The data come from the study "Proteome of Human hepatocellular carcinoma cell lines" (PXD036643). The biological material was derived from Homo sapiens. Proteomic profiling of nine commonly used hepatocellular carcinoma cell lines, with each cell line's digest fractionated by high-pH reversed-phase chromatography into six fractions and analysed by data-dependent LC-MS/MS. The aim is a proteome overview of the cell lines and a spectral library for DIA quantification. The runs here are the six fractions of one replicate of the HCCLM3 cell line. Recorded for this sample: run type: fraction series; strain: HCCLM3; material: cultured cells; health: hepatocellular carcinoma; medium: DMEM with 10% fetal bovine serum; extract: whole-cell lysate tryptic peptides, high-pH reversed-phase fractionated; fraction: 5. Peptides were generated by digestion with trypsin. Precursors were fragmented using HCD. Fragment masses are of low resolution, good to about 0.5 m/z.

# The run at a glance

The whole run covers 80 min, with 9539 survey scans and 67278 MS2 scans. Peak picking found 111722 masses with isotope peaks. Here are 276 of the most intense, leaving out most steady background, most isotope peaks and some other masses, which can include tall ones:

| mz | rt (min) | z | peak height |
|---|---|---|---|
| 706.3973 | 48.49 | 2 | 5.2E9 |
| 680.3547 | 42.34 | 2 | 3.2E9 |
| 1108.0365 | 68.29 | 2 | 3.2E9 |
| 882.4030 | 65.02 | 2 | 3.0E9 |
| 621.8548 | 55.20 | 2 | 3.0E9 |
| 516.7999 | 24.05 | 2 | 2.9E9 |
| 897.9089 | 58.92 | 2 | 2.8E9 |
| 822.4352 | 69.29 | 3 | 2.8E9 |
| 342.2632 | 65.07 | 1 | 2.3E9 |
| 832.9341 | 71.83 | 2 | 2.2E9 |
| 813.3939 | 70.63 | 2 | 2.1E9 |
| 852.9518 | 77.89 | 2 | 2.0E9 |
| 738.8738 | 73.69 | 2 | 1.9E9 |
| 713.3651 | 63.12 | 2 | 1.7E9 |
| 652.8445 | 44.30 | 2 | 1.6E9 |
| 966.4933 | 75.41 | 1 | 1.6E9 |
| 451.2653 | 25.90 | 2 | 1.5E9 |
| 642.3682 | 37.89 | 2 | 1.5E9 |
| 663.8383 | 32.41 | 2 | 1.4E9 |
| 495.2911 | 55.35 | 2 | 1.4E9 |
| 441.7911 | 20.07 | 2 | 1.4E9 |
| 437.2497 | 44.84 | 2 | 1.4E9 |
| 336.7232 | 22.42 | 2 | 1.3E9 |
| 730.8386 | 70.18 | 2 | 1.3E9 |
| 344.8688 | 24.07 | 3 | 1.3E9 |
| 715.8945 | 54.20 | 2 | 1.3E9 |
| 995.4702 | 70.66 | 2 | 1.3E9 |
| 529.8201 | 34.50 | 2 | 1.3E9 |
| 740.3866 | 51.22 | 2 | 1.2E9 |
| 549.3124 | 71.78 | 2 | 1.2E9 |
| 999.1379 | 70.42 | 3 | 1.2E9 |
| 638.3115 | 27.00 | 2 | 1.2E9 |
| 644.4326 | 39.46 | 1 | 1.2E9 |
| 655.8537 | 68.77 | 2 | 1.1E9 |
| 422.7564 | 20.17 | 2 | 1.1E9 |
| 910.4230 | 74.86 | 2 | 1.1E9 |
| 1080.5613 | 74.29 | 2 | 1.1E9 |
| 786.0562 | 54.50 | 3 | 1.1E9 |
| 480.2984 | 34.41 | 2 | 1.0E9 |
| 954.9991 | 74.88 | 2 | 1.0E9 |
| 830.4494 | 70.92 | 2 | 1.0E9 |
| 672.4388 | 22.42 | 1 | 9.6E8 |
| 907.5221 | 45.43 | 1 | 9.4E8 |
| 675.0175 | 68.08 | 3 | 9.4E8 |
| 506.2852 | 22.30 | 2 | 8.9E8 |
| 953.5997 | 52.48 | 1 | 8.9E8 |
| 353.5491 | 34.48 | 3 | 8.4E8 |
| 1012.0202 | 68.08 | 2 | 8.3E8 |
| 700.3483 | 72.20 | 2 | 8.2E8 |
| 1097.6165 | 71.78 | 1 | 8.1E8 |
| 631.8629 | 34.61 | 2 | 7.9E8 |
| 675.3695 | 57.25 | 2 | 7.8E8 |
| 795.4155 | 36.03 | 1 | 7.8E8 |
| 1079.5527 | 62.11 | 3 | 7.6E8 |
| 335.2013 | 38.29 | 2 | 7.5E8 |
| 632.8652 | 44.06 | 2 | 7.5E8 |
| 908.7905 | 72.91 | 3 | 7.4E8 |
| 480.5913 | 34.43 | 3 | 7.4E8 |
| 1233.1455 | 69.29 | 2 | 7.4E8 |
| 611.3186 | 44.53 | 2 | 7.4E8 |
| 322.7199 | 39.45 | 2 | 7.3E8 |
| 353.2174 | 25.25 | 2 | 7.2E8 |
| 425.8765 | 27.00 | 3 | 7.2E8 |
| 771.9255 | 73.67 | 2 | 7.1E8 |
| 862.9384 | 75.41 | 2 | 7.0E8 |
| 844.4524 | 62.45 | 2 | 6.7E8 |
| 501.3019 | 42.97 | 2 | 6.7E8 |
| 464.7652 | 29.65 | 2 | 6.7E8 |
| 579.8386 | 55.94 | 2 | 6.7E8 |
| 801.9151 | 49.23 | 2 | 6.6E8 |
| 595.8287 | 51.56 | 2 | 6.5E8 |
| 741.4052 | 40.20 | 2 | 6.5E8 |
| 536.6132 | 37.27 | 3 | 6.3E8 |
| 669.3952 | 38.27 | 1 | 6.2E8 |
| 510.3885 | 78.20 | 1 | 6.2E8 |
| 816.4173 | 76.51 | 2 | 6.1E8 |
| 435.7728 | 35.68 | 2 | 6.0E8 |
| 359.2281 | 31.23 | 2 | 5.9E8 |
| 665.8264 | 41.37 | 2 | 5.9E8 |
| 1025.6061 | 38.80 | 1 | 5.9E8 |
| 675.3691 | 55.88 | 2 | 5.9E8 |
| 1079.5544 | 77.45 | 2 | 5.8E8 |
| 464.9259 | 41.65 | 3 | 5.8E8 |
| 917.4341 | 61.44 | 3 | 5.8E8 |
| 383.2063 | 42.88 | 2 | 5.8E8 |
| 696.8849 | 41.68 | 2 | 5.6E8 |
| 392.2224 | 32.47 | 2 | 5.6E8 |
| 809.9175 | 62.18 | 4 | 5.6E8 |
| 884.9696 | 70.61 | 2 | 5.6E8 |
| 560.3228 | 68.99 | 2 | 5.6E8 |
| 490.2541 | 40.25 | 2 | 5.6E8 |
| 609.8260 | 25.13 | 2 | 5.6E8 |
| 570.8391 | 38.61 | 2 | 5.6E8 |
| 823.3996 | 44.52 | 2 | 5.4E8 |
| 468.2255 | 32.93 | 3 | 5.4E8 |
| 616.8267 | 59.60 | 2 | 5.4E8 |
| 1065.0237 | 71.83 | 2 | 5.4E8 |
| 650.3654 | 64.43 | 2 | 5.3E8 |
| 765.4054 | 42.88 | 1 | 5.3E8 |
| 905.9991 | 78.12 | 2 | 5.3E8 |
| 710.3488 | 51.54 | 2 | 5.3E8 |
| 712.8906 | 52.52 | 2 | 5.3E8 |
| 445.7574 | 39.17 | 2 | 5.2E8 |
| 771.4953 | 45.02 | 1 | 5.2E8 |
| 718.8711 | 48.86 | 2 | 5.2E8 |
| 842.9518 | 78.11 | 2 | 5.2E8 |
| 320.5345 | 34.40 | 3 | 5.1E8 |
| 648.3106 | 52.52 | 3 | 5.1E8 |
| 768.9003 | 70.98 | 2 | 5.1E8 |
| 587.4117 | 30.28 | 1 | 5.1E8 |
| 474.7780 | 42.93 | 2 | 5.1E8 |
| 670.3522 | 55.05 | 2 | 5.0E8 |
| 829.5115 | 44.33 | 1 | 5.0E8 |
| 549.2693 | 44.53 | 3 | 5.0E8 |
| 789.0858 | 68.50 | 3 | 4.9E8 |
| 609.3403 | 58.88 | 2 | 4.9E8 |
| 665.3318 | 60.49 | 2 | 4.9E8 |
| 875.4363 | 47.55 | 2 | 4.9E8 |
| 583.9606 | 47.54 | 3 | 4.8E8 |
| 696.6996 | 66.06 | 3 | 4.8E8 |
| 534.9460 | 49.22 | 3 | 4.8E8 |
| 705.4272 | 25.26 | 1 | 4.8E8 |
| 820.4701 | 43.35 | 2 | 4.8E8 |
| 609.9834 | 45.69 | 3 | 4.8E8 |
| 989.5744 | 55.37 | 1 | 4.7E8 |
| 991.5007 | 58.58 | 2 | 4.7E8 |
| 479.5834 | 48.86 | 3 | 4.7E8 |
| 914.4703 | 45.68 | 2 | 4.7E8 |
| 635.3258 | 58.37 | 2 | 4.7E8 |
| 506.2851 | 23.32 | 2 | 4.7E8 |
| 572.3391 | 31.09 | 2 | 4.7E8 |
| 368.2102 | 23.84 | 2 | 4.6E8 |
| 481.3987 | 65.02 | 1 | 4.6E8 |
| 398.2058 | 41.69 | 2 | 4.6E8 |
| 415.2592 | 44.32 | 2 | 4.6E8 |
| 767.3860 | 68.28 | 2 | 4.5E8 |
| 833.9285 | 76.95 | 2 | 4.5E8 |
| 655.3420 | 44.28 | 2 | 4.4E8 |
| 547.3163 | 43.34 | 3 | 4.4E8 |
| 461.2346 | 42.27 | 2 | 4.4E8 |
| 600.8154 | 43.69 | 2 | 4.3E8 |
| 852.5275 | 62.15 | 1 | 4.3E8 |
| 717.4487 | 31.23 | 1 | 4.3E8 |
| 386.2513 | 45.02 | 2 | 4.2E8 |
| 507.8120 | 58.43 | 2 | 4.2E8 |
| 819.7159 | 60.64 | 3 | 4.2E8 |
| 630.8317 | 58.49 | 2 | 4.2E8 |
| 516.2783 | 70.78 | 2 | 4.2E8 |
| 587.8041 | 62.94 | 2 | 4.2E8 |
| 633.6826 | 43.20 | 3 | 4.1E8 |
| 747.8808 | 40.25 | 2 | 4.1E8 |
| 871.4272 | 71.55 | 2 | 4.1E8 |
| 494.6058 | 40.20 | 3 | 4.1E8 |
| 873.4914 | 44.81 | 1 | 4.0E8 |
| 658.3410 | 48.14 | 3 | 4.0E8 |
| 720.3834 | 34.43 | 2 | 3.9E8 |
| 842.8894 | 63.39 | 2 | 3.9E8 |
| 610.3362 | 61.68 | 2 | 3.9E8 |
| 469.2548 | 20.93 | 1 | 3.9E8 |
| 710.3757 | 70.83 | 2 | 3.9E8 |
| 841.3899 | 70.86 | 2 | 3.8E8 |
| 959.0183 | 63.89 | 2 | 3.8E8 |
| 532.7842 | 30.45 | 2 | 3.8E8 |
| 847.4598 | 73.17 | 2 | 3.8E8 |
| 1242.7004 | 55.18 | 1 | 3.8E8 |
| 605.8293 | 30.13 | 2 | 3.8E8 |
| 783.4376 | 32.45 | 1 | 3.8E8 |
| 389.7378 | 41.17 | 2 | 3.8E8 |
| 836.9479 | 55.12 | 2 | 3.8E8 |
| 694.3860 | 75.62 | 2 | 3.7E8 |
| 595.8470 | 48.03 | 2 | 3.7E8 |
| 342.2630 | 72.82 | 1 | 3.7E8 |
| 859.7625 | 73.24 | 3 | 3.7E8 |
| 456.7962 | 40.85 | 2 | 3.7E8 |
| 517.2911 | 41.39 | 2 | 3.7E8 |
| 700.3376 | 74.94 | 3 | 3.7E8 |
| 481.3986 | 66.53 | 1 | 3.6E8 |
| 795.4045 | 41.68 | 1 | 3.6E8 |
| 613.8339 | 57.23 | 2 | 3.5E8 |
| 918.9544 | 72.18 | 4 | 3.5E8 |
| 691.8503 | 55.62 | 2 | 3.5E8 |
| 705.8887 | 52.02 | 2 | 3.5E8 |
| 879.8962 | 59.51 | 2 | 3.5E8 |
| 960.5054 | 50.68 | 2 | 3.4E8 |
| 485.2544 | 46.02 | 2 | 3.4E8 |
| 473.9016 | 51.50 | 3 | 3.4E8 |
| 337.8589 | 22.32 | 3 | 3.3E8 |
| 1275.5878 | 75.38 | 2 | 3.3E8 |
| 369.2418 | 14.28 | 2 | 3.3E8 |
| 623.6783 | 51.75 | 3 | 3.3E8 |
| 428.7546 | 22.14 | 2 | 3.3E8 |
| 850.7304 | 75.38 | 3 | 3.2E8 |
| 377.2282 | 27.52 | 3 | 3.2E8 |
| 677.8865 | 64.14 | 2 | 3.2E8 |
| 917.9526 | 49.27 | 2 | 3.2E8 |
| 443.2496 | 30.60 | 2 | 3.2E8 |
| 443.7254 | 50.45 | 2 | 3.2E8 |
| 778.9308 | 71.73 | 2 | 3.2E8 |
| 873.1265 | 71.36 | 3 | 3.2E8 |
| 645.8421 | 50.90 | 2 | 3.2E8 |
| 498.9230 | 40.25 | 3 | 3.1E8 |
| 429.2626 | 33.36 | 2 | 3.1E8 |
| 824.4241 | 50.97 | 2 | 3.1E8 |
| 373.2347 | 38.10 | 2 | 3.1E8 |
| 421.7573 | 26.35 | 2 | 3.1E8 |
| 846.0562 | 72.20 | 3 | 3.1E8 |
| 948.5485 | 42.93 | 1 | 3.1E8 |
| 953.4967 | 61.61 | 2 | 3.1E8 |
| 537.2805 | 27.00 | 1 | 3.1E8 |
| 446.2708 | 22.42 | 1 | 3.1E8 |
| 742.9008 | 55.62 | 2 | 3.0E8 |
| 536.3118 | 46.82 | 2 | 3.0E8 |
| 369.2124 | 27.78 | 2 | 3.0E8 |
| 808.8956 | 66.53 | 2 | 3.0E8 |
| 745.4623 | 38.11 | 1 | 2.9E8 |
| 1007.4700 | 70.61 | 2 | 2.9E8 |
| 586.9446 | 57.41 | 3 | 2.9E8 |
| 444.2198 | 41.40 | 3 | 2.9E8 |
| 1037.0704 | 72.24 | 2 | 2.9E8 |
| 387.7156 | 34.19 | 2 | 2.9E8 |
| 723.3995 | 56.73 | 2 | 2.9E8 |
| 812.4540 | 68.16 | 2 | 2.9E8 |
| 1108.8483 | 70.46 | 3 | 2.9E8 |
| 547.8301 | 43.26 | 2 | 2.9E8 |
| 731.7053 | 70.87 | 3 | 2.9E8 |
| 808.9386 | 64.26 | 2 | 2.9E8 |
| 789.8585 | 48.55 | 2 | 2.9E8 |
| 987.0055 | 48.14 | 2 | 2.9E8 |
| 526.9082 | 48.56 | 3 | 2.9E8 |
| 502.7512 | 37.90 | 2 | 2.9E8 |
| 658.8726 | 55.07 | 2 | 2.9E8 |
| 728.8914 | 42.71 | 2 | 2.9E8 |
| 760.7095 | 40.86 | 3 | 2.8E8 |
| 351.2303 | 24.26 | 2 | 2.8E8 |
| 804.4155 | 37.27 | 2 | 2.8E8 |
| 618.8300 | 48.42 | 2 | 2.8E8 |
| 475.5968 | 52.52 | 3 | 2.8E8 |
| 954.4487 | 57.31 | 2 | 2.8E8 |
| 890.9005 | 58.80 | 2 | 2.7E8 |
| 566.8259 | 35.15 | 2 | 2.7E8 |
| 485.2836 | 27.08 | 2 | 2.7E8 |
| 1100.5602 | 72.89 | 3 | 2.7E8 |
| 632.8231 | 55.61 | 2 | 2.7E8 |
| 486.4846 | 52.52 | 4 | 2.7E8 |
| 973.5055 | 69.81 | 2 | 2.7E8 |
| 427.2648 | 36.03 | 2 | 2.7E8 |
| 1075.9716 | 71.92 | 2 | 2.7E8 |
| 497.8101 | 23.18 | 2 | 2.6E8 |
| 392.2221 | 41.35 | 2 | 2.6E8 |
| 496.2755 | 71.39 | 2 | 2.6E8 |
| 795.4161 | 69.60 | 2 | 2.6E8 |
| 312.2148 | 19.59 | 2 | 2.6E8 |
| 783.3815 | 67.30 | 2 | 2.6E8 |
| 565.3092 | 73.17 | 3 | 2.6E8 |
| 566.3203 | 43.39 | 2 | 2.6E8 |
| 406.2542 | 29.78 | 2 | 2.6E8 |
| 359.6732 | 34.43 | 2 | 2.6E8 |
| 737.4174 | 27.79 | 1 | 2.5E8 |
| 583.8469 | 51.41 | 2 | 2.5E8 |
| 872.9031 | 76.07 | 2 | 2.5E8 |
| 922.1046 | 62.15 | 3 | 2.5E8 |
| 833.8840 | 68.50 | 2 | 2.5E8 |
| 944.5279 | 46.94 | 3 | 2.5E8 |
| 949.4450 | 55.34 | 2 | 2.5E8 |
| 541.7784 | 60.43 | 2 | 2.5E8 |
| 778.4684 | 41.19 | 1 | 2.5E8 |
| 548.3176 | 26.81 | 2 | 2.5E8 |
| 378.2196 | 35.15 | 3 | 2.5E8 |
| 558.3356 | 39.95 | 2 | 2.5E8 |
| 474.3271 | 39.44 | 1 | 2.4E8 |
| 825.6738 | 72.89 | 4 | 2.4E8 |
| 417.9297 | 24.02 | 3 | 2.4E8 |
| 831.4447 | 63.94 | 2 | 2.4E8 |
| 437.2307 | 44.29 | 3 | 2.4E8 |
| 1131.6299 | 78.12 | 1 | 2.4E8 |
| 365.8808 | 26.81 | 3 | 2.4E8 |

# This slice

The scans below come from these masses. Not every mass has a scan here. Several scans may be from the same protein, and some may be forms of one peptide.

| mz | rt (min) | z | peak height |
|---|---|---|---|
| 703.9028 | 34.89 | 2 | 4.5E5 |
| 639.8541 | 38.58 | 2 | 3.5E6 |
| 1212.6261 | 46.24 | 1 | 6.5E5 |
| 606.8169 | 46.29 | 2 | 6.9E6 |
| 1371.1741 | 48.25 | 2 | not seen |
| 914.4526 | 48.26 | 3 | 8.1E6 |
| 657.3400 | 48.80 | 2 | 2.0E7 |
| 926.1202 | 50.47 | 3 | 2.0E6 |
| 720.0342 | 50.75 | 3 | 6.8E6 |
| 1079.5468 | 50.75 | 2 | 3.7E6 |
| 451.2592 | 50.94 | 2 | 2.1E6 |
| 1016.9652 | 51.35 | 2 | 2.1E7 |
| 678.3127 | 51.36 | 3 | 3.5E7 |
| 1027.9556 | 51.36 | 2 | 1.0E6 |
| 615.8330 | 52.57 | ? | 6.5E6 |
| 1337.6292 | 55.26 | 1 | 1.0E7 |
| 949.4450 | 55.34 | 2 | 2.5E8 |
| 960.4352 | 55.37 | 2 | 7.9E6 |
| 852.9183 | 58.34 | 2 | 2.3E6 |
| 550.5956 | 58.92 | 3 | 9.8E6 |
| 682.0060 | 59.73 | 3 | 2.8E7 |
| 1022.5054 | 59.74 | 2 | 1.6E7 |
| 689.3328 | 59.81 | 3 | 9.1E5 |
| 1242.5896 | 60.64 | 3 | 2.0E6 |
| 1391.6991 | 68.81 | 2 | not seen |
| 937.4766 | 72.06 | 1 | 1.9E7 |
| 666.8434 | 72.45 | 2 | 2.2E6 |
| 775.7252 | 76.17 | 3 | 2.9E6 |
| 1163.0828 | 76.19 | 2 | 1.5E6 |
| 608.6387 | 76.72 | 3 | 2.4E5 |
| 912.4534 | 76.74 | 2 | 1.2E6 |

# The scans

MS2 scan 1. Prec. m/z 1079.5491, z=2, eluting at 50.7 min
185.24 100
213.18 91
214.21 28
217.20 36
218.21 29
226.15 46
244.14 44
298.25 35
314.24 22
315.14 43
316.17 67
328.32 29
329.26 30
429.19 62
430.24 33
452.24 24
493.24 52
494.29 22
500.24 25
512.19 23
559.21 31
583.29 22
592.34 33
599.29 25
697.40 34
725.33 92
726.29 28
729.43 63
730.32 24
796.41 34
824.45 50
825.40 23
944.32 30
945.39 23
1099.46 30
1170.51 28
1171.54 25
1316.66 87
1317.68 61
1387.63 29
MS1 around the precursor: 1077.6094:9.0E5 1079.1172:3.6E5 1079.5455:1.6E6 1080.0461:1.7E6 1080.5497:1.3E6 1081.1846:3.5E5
Matches: {"IVTDVNEAPQFSQHVFQAK": 0.99}
From: Cadherin-17 (CDH17, Q12864)
Marked peaks: a2 = 185.24, b2 = 213.18, y11 = 1316.66, y6 = 729.43, b4 = 429.19, y11 13C = 1317.68, y4 = 493.24, b8-H2O = 824.45, y5 = 592.34, y8 = 944.32, y12 = 1387.63, y3-H2O = 328.32, a5 = 500.24, y6 13C = 730.32, y8 13C = 945.39, y4 13C = 494.29, b3 = 314.24

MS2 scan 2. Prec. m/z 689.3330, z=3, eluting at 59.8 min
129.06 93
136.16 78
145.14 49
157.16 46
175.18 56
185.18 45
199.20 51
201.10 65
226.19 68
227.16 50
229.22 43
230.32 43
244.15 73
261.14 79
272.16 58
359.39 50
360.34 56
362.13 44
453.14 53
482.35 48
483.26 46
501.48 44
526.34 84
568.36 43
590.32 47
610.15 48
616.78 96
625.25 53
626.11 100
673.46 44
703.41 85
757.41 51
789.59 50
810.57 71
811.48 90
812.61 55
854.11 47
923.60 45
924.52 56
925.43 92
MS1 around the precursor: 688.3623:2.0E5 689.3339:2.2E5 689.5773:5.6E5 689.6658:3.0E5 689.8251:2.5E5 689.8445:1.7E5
Matches: {"SGGGGDIHQGFQSLLTEVNK, carrying a sodium ion in place of a proton (+21.982 Da) at an undetermined site": 0.40}
From: Serpin B6 (SERPINB6, P35237), if the peptide is right
Marked peaks: b13^2+ = 626.11, y1-H2O = 129.06, y6 = 703.41, y2 = 261.14, y3 = 360.34, b6 = 453.14, b16^2+ = 789.59, b2 = 145.14, b17^2+ = 854.11, y5 = 590.32

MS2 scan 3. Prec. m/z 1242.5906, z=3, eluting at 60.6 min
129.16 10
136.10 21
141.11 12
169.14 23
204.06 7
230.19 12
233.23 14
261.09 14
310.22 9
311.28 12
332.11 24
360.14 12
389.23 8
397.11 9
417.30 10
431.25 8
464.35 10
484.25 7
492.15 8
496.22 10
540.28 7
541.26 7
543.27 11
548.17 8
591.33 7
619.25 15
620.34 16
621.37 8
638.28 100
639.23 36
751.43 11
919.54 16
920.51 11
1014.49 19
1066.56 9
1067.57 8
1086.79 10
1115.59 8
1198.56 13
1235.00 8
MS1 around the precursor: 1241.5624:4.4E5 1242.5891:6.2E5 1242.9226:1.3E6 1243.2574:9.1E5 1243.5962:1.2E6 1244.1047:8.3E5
Matches: {"APYVGMVTKPANEQSQDFSIHNEDFPALPGSSYK as its M+1 isotope": 0.90}
From: CCR4-NOT transcription complex subunit 2 (CNOT2, Q9NZN8)
Marked peaks: y6 = 638.28, y6 13C = 639.23, b3 = 332.11, b2 = 169.14, imm. Y = 136.10, y6-H2O = 620.34, y9 = 919.54, b6 = 619.25, a2 = 141.11, y7 = 751.43, y9 13C = 920.51, y1-H2O = 129.16, y3 = 397.11, y10 = 1066.56, y2 = 310.22, b4 = 431.25, b11 = 1115.59, y6-H2O 13C = 621.37, y4 = 484.25

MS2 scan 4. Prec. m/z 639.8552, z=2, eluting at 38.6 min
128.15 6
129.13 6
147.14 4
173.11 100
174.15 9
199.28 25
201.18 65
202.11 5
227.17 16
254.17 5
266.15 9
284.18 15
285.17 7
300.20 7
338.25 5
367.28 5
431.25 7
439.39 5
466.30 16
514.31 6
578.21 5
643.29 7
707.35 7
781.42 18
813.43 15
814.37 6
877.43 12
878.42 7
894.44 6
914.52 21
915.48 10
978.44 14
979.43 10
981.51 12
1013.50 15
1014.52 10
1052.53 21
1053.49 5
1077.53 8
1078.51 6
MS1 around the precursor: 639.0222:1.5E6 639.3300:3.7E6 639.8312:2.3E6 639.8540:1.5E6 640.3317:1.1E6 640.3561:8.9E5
Matches: {"LLASIAEDYRK": 0.99}
From: GTPase-activating protein and VPS9 domain-containing protein 1 (GAPVD1, Q14C86)
Marked peaks: a2 = 199.28, y9 = 1052.53, y6 = 781.42, b2 = 227.17, y3 = 466.30, b8 = 813.43, y7-NH3 = 877.43, y8 = 981.51, y7-NH3 13C = 878.42, b8 13C = 814.37, y1-H2O = 129.13, y7 = 894.44, y9 13C = 1053.49, b4-H2O = 367.28, y1 = 147.14

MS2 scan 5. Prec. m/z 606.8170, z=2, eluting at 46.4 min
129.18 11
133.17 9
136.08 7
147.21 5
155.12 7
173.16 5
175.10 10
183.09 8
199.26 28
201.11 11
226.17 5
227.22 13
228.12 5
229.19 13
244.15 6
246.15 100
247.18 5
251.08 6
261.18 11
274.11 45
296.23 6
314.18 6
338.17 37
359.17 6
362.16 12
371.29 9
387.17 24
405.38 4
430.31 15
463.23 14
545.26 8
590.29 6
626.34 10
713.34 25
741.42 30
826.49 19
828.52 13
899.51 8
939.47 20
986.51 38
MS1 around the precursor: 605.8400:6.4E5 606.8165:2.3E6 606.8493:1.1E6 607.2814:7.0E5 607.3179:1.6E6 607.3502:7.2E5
Matches: {"C[Carbamidomethyl]LLISYTTNK": 0.99}
From: Cell division control protein 42 homolog (CDC42, P60953)
Marked peaks: a2 = 246.15, b2 = 274.11, y6 = 713.34, b3 = 387.17, y8 = 939.47, y7 = 826.49, y4 = 463.23, y3 = 362.16, y2 = 261.18, y1-H2O = 129.18, y5 = 626.34, a1 = 133.17, imm. Y = 136.08, y2-NH3 = 244.15, a3 = 359.17, y1 = 147.21

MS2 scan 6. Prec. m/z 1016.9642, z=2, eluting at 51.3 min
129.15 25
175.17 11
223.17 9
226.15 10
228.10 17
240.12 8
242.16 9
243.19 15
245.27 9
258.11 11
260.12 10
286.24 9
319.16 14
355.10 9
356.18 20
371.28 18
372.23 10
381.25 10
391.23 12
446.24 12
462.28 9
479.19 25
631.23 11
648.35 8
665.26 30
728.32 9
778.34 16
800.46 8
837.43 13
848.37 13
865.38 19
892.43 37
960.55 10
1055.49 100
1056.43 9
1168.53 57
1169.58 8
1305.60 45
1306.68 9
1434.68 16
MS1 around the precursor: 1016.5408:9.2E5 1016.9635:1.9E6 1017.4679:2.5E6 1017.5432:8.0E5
Matches: {"LNQENEHIYNLWC[Carbamidomethyl]SGR": 0.99}
From: PAT complex subunit CCDC47 (CCDC47, Q96A33)
Marked peaks: y8 = 1055.49, y9 = 1168.53, y10 = 1305.60, y7 = 892.43, y5 = 665.26, y4 = 479.19, b3 = 356.18, b7 = 865.38, b2 = 228.10, y11 = 1434.68, y6 = 778.34, y3 = 319.16, a7 = 837.43, b7-NH3 = 848.37, y1 = 175.17, y15^2+ or b8-H2O = 960.55, b6 = 728.32, y8 13C = 1056.43, y10 13C = 1306.68, y9 13C = 1169.58

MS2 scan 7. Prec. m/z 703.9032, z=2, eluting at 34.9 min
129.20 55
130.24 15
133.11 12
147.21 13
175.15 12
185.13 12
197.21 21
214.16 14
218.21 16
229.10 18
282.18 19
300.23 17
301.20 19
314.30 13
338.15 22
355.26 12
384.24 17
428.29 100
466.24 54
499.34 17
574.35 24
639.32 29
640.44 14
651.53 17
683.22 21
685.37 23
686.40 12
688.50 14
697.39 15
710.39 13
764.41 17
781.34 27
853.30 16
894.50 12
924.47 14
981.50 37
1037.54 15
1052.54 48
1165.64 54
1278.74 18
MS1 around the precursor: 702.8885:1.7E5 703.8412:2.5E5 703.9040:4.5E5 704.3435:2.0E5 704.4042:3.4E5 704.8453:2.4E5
Against scan 4, this peptide measures about 128.10 Da heavier. The peaks in common include scan 4's y1, y3, y6, y7, y8 and y9. Shifted by that mass: that scan's b2 to 355.26 (b3 here).
Matches: {"KLLASIAEDYRK": 0.99}
From: GTPase-activating protein and VPS9 domain-containing protein 1 (GAPVD1, Q14C86)
Marked peaks: y1-H2O = 129.20, y3 = 466.24, y10 = 1165.64, y9 = 1052.54, y8 = 981.50, y6 = 781.34, y10-H2O^2+ = 574.35, b3-NH3 = 338.15, y11 = 1278.74, y6-NH3 = 764.41, b7 = 697.39, a2 = 214.16, b9-NH3 = 924.47, y1 = 147.21, y5 = 710.39, y7 = 894.50, b3 = 355.26

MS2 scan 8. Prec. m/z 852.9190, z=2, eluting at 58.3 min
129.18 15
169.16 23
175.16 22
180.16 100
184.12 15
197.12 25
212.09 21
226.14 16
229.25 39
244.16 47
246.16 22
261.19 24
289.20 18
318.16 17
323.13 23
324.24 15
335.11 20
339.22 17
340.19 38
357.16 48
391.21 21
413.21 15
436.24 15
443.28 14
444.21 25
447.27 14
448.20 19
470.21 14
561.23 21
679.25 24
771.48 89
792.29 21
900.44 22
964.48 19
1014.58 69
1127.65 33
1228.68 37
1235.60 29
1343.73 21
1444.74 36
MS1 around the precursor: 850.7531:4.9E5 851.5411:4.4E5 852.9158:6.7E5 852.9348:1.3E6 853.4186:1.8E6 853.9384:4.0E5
Matches: {"NNQLGDVTALC[Carbamidomethyl]QFPK": 0.99}
From: Leucine-rich repeat and WD repeat-containing protein 1 (LRWD1, Q9UFC0)
Marked peaks: b3 = 357.16, y2 = 244.16, b2 = 229.25, b3-NH3 = 340.19, b13-NH3 = 1444.74, y11 = 1235.60, y5 = 679.25, y3 = 391.21, b2-NH3 = 212.09, y6 = 792.29, y8 = 964.48, b3-H2O = 339.22, y2-H2O = 226.14, y1-H2O = 129.18, b4 = 470.21

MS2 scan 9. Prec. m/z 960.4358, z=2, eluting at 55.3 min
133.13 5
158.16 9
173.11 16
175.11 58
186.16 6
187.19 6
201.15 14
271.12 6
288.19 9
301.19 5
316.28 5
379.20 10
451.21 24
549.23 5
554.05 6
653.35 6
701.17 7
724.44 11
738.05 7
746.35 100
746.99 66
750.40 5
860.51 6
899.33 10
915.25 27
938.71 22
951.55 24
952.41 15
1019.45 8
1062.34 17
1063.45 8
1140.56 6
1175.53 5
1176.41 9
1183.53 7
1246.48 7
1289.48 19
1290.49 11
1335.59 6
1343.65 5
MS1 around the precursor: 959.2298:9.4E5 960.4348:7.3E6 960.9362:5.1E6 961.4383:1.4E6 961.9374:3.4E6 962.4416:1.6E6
Matches: {"LSLDGQNIYNAC[Carbamidomethyl]C[Carbamidomethyl]TLR plus a sodium ion in place of a proton (+21.982 Da), site not determined": 0.40}
From: Polypyrimidine tract-binding protein 1 (PTBP1, P26599), if the peptide is right
Marked peaks: y1 = 175.11, p-H2O^2+ = 951.55, b4 = 451.21, a2 = 173.11, b2 = 201.15, y1-NH3 = 158.16, y2 = 288.19, a11 = 1183.53, y14^2+ = 860.51, b10 = 1140.56, y2-NH3 = 271.12, a12 = 1343.65, b7 = 750.40, y4 = 549.23

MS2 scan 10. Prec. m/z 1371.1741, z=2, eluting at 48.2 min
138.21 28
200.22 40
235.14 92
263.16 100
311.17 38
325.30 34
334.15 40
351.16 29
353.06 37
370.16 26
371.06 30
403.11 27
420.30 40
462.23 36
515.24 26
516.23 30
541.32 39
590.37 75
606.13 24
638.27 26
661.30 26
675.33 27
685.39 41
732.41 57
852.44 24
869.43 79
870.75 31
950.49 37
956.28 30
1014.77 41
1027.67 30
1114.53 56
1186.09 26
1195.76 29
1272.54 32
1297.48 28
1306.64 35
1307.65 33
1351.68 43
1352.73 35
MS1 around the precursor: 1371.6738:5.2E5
Matches: {"YVAQAGLEPLASGDPSASASHAAGITGSR": 0.99}
From: Ubiquitin carboxyl-terminal hydrolase 19 (USP19, O94966)
Marked peaks: b2 = 263.16, a2 = 235.14, y9 = 869.43, y6 = 590.37, y8 = 732.41, y12 = 1114.53, b7-H2O or y15^2+ = 685.39, b3 = 334.15, y4 = 420.30, b4 = 462.23, y14 = 1272.54, b5-NH3 = 516.23, y11 = 1027.67, y26-H2O^2+ = 1195.76, y4-NH3 = 403.11, a7 = 675.33, y7 = 661.30, b5-H2O or y5-H2O = 515.24, y9-NH3 = 852.44

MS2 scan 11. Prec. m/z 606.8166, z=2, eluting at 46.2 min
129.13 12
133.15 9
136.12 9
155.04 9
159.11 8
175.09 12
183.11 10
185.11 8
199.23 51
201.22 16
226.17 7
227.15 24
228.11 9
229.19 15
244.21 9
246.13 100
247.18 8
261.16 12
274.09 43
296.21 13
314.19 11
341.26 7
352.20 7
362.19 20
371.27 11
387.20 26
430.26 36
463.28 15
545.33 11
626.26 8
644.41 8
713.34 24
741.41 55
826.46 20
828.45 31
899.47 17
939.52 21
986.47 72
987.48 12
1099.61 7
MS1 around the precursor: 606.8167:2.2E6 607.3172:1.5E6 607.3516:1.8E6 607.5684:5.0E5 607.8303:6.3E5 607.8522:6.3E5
Same precursor as scan 5 and at about the same time. The peaks in common include that scan's b3, y2, y3, y4, y5, y6, y7 and y8.
Matches: {"C[Carbamidomethyl]LLISYTTNK": 0.99}
From: Cell division control protein 42 homolog (CDC42, P60953)
Marked peaks: a2 = 246.13, b2 = 274.09, b3 = 387.20, y6 = 713.34, y8 = 939.52, y3 = 362.19, y7 = 826.46, y4 = 463.28, y2 = 261.16, y1-H2O = 129.13, imm. Y = 136.12, a1 = 133.15, y2-NH3 = 244.21, y5 = 626.26

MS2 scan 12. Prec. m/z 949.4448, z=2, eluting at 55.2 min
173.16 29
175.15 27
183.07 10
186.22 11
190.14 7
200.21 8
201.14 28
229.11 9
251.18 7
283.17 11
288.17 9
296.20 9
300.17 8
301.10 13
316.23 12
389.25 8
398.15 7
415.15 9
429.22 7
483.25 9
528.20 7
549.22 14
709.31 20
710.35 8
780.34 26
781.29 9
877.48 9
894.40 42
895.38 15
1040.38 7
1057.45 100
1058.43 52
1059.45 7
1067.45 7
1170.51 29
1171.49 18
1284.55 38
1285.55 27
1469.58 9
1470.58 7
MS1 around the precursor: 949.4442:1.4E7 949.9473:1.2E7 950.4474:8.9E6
Matches: {"LSLDGQNIYNAC[Carbamidomethyl]C[Carbamidomethyl]TLR": 0.99}
From: Polypyrimidine tract-binding protein 1 (PTBP1, P26599)
Marked peaks: y8 = 1057.45, y8 13C = 1058.43, y7 = 894.40, y10 = 1284.55, y9 = 1170.51, a2 = 173.16, b2 = 201.14, y1 = 175.15, y10 13C = 1285.55, y6 = 780.34, y5 = 709.31, y9 13C = 1171.49, y7 13C = 895.38, y4 = 549.22, b2-H2O = 183.07, b3-H2O = 296.20, y6 13C = 781.29, y12 = 1469.58, y2 = 288.17, y3 = 389.25, y12 13C = 1470.58, y8-NH3 = 1040.38, b4 = 429.22

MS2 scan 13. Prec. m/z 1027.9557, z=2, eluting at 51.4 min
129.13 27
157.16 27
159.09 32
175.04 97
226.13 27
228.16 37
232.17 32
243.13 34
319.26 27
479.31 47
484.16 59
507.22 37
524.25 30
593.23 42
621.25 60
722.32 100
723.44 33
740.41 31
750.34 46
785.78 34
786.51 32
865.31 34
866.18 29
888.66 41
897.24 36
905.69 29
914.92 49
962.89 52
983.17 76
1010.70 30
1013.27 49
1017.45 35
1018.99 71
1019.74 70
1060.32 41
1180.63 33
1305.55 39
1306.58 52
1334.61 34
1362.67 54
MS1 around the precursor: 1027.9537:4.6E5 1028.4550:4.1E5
Relative to scan 6, this peptide measures about 21.98 Da heavier. Recurring here: scan 6's b2, y1, y3, y4 and y10. Moved by the same mass: that scan's b6 to 750.34.
Matches: {"LNQENEHIYNLWC[Carbamidomethyl]SGR with a sodium ion in place of a proton (+21.982 Da) (unlocalised)": 0.90}
From: PAT complex subunit CCDC47 (CCDC47, Q96A33)
Marked peaks: a6 = 722.32, y1 = 175.04, p-H2O^2+ = 1018.99, b5 = 621.25, y4 = 479.31, b6 = 750.34, a5 = 593.23, y10 = 1305.55, b2 = 228.16, b4 = 507.22, y2 = 232.17, imm. W = 159.09, y14-H2O^2+ = 905.69, y1-H2O = 157.16, y3 = 319.26

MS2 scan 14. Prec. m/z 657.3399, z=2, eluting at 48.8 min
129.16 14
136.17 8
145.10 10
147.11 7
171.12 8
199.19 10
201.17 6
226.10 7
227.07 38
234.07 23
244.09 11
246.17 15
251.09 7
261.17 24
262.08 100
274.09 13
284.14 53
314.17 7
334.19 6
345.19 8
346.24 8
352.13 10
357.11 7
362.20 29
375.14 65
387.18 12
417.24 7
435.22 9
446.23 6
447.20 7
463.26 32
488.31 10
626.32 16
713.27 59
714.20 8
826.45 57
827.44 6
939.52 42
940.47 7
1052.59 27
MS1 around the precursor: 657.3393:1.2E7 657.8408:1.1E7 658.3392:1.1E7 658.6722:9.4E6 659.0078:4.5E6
Relative to scan 5, this peptide measures about 101.05 Da heavier. The peaks in common include that scan's y1, y2, y3, y4, y5, y6, y7 and y8. Moved by the same mass: scan 5's b2 to 375.14 (b3 here), b3 to 488.31 (b4 here).
Matches: {"TC[Carbamidomethyl]LLISYTTNK": 0.99}
From: Cell division control protein 42 homolog (CDC42, P60953)
Marked peaks: b2 = 262.08, b3 = 375.14, y6 = 713.27, y7 = 826.45, y8 = 939.52, y4 = 463.26, y3 = 362.20, y9 = 1052.59, y2 = 261.17, a2 = 234.07, y5 = 626.32, y1-H2O = 129.16, b2-H2O or y2-NH3 = 244.09, b4 = 488.31, y3-NH3 = 345.19, imm. Y = 136.17, y6 13C = 714.20, y1 = 147.11, y8 13C = 940.47, y7 13C = 827.44, y4-NH3 = 446.23

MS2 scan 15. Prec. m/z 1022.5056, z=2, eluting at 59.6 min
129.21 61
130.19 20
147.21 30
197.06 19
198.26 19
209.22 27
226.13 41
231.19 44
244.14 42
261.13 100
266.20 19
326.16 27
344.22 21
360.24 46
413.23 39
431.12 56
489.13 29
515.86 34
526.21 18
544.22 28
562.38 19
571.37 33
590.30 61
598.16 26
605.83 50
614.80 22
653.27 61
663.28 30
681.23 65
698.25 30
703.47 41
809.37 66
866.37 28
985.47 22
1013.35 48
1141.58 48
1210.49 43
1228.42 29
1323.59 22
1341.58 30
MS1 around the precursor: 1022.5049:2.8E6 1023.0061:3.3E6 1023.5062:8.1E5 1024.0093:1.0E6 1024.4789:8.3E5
Matches: {"SGGGGDIHQGFQSLLTEVNK": 0.99}
From: Serpin B6 (SERPINB6, P35237)
Marked peaks: y2 = 261.13, b9 = 809.37, b8 = 681.23, a8 = 653.27, y5 = 590.30, b6 = 431.12, b12 = 1141.58, y3 = 360.24, b13-H2O = 1210.49, y2-NH3 = 244.14, y6 = 703.47, b12^2+ = 571.37, y1 = 147.21, b8-H2O = 663.28, b14 = 1341.58, b13 = 1228.42, y4 = 489.13, b7 = 544.22, b10 = 866.37, a11 = 985.47, b14-H2O = 1323.59, b13^2+ = 614.80, b12-H2O^2+ = 562.38, b7-H2O = 526.21

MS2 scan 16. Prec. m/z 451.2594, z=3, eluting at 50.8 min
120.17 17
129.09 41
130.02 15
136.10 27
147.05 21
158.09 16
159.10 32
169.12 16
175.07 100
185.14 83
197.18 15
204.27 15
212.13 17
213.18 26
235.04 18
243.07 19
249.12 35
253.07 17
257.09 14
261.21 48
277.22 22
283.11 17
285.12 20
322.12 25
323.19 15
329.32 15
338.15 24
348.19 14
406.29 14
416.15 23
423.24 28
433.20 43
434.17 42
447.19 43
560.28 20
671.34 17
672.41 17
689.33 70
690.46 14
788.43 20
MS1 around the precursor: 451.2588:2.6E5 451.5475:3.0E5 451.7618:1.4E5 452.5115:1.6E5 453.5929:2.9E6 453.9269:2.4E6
Matches: no confident match

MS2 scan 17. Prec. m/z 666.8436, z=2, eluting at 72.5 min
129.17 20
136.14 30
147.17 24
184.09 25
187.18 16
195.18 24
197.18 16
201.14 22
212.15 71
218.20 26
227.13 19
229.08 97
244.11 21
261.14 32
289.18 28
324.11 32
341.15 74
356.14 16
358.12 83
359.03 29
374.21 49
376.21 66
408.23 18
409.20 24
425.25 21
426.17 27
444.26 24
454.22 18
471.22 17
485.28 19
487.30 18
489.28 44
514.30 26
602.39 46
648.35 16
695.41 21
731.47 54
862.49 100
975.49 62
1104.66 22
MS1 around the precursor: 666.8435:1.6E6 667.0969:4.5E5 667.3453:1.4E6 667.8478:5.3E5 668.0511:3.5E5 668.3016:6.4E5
Matches: {"NNEIMELLSAAK": 0.99}
From: Ankyrin repeat- and BTB/POZ domain-containing protein 3 (ABTB3, A6QL63)
Marked peaks: y8 = 862.49, b2 = 229.08, b3 = 358.12, b3-NH3 = 341.15, b2-NH3 = 212.15, y4 = 376.21, y9 = 975.49, y7 = 731.47, y6 = 602.39, y5 = 489.28, b3 13C = 359.03, y3 = 289.18, y2 = 218.20, y1 = 147.17, a2 or y2-NH3 = 201.14, y10 = 1104.66, y1-H2O = 129.17, b4-NH3 = 454.22, b4 = 471.22

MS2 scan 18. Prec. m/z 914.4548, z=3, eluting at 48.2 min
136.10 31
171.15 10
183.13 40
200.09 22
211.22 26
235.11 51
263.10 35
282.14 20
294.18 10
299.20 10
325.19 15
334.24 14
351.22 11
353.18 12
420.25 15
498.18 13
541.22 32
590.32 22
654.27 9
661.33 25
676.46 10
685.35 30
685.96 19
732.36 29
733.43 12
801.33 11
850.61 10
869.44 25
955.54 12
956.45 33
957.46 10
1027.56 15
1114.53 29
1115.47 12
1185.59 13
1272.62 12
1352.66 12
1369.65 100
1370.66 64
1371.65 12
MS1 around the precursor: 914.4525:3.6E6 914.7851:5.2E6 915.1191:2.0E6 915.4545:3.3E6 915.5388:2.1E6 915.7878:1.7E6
The same neutral mass as scan 10, at another charge and at about the same time. Recurring here: that scan's b3, y4, y7, y8, y9, y11, y12 and y14.
Matches: {"YVAQAGLEPLASGDPSASASHAAGITGSR": 0.99}
From: Ubiquitin carboxyl-terminal hydrolase 19 (USP19, O94966)
Marked peaks: y15 = 1369.65, y15 13C = 1370.66, a2 = 235.11, b2 = 263.10, y10 = 956.45, imm. Y = 136.10, y15^2+ or b7-H2O = 685.35, y12 = 1114.53, y8 = 732.36, y7 = 661.33, y9 = 869.44, y6 or b6 = 590.32, y4 = 420.25, y11 = 1027.56, b3 = 334.24, y13 = 1185.59, y15-NH3 = 1352.66, y8 13C = 733.43, y21^2+ = 955.54, y12 13C = 1115.47, y14 = 1272.62, y15-H2O^2+ = 676.46, y19^2+ = 850.61, y10 13C = 957.46

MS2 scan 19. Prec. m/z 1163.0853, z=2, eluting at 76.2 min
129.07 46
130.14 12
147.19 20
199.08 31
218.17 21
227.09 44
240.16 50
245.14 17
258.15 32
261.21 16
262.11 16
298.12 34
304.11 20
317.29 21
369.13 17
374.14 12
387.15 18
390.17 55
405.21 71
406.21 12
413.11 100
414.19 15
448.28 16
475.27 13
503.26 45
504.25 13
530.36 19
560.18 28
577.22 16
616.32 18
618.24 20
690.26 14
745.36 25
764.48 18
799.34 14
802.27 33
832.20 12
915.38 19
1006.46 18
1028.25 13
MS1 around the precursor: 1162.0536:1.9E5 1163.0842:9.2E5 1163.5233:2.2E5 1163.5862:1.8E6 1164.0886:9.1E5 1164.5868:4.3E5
Matches: {"EKFPEADPYEIIESFNVVAK": 0.90}
From: Polyribonucleotide nucleotidyltransferase 1, mitochondrial (PNPT1, Q8TCS8)
Marked peaks: b3 = 405.21, b2-H2O = 240.16, y1-H2O = 129.07, b2 = 258.15, y3 = 317.29, y2 = 218.17, y1 = 147.19, y5 = 530.36, y9 = 1006.46, b3-H2O = 387.15, y7 = 764.48, b7-H2O = 799.34, b3 13C = 406.21

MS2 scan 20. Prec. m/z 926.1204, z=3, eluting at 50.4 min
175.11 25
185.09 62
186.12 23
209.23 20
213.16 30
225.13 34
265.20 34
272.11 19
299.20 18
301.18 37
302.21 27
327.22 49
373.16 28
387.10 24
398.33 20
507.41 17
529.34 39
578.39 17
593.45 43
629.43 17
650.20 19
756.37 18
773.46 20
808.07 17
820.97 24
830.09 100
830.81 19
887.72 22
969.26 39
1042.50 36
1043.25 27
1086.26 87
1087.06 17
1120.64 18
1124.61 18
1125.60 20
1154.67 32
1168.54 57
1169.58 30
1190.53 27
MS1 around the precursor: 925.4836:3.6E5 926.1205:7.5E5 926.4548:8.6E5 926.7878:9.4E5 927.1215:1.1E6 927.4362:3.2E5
Matches: unassigned

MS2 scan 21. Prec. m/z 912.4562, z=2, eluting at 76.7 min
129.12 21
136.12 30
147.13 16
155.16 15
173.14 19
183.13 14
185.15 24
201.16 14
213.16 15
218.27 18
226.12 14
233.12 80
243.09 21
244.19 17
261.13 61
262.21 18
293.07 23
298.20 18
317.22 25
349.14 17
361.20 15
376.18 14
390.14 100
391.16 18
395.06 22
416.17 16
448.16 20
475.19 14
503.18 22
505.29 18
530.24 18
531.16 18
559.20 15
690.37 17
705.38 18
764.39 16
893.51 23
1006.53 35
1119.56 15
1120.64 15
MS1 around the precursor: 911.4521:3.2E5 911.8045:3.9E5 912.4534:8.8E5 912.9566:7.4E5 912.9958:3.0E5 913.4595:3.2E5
Against scan 19, this peptide measures about 501.26 Da lighter. Shared peaks include that scan's y1, y2, y3, y5, y7 and y9.
Matches: {"EADPYEIIESFNVVAK": 0.99}
From: Polyribonucleotide nucleotidyltransferase 1, mitochondrial (PNPT1, Q8TCS8)
Marked peaks: y9 = 1006.53, imm. Y = 136.12, y3 = 317.22, y8 = 893.51, b4-H2O = 395.06, y1-H2O = 129.12, a2 = 173.14, b6 = 705.38, y2 = 218.27, b3-H2O = 298.20, y5 = 530.24, y7 = 764.39, y4 = 416.17, y1 = 147.13, y10 = 1119.56, b2-H2O = 183.13, b2 = 201.16

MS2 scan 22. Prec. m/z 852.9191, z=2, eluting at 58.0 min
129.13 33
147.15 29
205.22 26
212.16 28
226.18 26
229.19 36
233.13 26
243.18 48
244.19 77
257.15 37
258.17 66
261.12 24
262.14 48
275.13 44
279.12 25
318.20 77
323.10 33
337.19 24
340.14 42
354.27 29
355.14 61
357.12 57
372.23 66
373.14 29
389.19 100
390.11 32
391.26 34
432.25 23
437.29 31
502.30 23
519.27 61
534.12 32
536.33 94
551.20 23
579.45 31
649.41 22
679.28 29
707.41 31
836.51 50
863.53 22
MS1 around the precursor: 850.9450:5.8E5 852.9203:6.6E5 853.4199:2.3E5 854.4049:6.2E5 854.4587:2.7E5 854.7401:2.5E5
Same precursor as scan 8 and at about the same time. Recurring here: scan 8's b2, b3, y2, y3 and y5.
Matches: {"NNQLGDVTALC[Carbamidomethyl]QFPK": 0.99}
From: Leucine-rich repeat and WD repeat-containing protein 1 (LRWD1, Q9UFC0)
Marked peaks: y2 = 244.19, y4 = 519.27, b3 = 357.12, b3-NH3 = 340.14, b2 = 229.19, y3 = 391.26, y1-H2O = 129.13, y5 = 679.28, y1 = 147.15, b2-NH3 = 212.16, y2-H2O = 226.18, y4-NH3 = 502.30, y7^2+ = 432.25, y7 = 863.53

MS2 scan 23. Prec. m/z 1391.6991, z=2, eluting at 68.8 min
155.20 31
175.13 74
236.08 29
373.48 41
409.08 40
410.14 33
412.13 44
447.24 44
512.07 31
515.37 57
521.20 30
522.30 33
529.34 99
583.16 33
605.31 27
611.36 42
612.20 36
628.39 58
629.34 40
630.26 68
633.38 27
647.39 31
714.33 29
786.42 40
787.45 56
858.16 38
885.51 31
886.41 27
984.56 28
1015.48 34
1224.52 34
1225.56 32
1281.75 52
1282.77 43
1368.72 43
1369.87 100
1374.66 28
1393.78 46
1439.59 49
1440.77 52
Matches: {"GPVPSTSGISSEMLASGPIEVGSLPAGER": 0.90}
From: Ubiquitin carboxyl-terminal hydrolase 19 (USP19, O94966)
Marked peaks: y5 = 529.34, y1 = 175.13, y13 = 1281.75, y15 13C = 1440.77, y15 = 1439.59, y13 13C = 1282.77, y14 = 1368.72, y8 = 786.42, y12 = 1224.52, y12 13C = 1225.56, b2 = 155.20, y9 = 885.51, b6-H2O = 521.20, b3-H2O = 236.08

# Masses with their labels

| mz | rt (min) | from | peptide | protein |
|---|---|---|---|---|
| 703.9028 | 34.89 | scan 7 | KLLASIAEDYRK | GAPVD1 |
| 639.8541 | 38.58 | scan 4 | LLASIAEDYRK | GAPVD1 |
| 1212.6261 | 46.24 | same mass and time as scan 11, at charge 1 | C[Carbamidomethyl]LLISYTTNK | CDC42 |
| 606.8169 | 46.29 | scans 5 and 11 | C[Carbamidomethyl]LLISYTTNK | CDC42 |
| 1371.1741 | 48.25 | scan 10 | YVAQAGLEPLASGDPSASASHAAGITGSR | USP19 |
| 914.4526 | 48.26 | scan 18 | YVAQAGLEPLASGDPSASASHAAGITGSR | USP19 |
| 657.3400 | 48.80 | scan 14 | TC[Carbamidomethyl]LLISYTTNK | CDC42 |
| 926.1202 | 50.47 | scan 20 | unknown | - |
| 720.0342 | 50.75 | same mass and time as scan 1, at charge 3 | IVTDVNEAPQFSQHVFQAK | CDH17 |
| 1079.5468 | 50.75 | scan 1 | IVTDVNEAPQFSQHVFQAK | CDH17 |
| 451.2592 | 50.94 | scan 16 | unknown | - |
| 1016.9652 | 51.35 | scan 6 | LNQENEHIYNLWC[Carbamidomethyl]SGR | CCDC47 |
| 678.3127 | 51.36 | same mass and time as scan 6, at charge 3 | LNQENEHIYNLWC[Carbamidomethyl]SGR | CCDC47 |
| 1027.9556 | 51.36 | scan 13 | LNQENEHIYNLWC[Carbamidomethyl]SGR with a sodium ion in place of a proton (+21.982 Da); the site is not settled | CCDC47 |
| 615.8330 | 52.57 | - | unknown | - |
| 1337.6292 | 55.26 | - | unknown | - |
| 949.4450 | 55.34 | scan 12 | LSLDGQNIYNAC[Carbamidomethyl]C[Carbamidomethyl]TLR | PTBP1 |
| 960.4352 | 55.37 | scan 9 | LSLDGQNIYNAC[Carbamidomethyl]C[Carbamidomethyl]TLR and a sodium ion in place of a proton (+21.982 Da), position not fixed by the fragments (only a guess) | PTBP1, if the peptide is right |
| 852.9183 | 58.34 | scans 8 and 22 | NNQLGDVTALC[Carbamidomethyl]QFPK | LRWD1 |
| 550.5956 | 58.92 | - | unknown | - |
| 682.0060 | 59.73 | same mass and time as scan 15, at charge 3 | SGGGGDIHQGFQSLLTEVNK | SERPINB6 |
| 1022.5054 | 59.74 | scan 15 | SGGGGDIHQGFQSLLTEVNK | SERPINB6 |
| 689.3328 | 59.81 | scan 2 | SGGGGDIHQGFQSLLTEVNK plus a sodium ion in place of a proton (+21.982 Da), site not determined (only a guess) | SERPINB6, if the peptide is right |
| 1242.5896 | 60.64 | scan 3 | APYVGMVTKPANEQSQDFSIHNEDFPALPGSSYK as its M+1 isotope | CNOT2 |
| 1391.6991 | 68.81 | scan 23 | GPVPSTSGISSEMLASGPIEVGSLPAGER | USP19 |
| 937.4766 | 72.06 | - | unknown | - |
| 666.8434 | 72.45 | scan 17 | NNEIMELLSAAK | ABTB3 |
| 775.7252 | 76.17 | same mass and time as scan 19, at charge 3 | EKFPEADPYEIIESFNVVAK | PNPT1 |
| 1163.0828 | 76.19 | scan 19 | EKFPEADPYEIIESFNVVAK | PNPT1 |
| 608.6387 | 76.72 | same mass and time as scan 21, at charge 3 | EADPYEIIESFNVVAK | PNPT1 |
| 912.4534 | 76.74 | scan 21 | EADPYEIIESFNVVAK | PNPT1 |

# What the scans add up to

- Scans 4 and 7: 2 peptides of GTPase-activating protein and VPS9 domain-containing protein 1 (GAPVD1, Q14C86). These scans cover residues 1198-1209 of its 1478 residues.
- Scans 5, 11 and 14: 2 peptides of Cell division control protein 42 homolog (CDC42, P60953). These scans cover residues 17-27 of its 191 residues.
- Scans 10, 18 and 23: 2 peptides of Ubiquitin carboxyl-terminal hydrolase 19 (USP19, O94966). These scans cover residues 47-75 and 936-964 of its 1318 residues.
- Scans 19 and 21: 2 peptides of Polyribonucleotide nucleotidyltransferase 1, mitochondrial (PNPT1, Q8TCS8). These scans cover residues 326-345 of its 783 residues.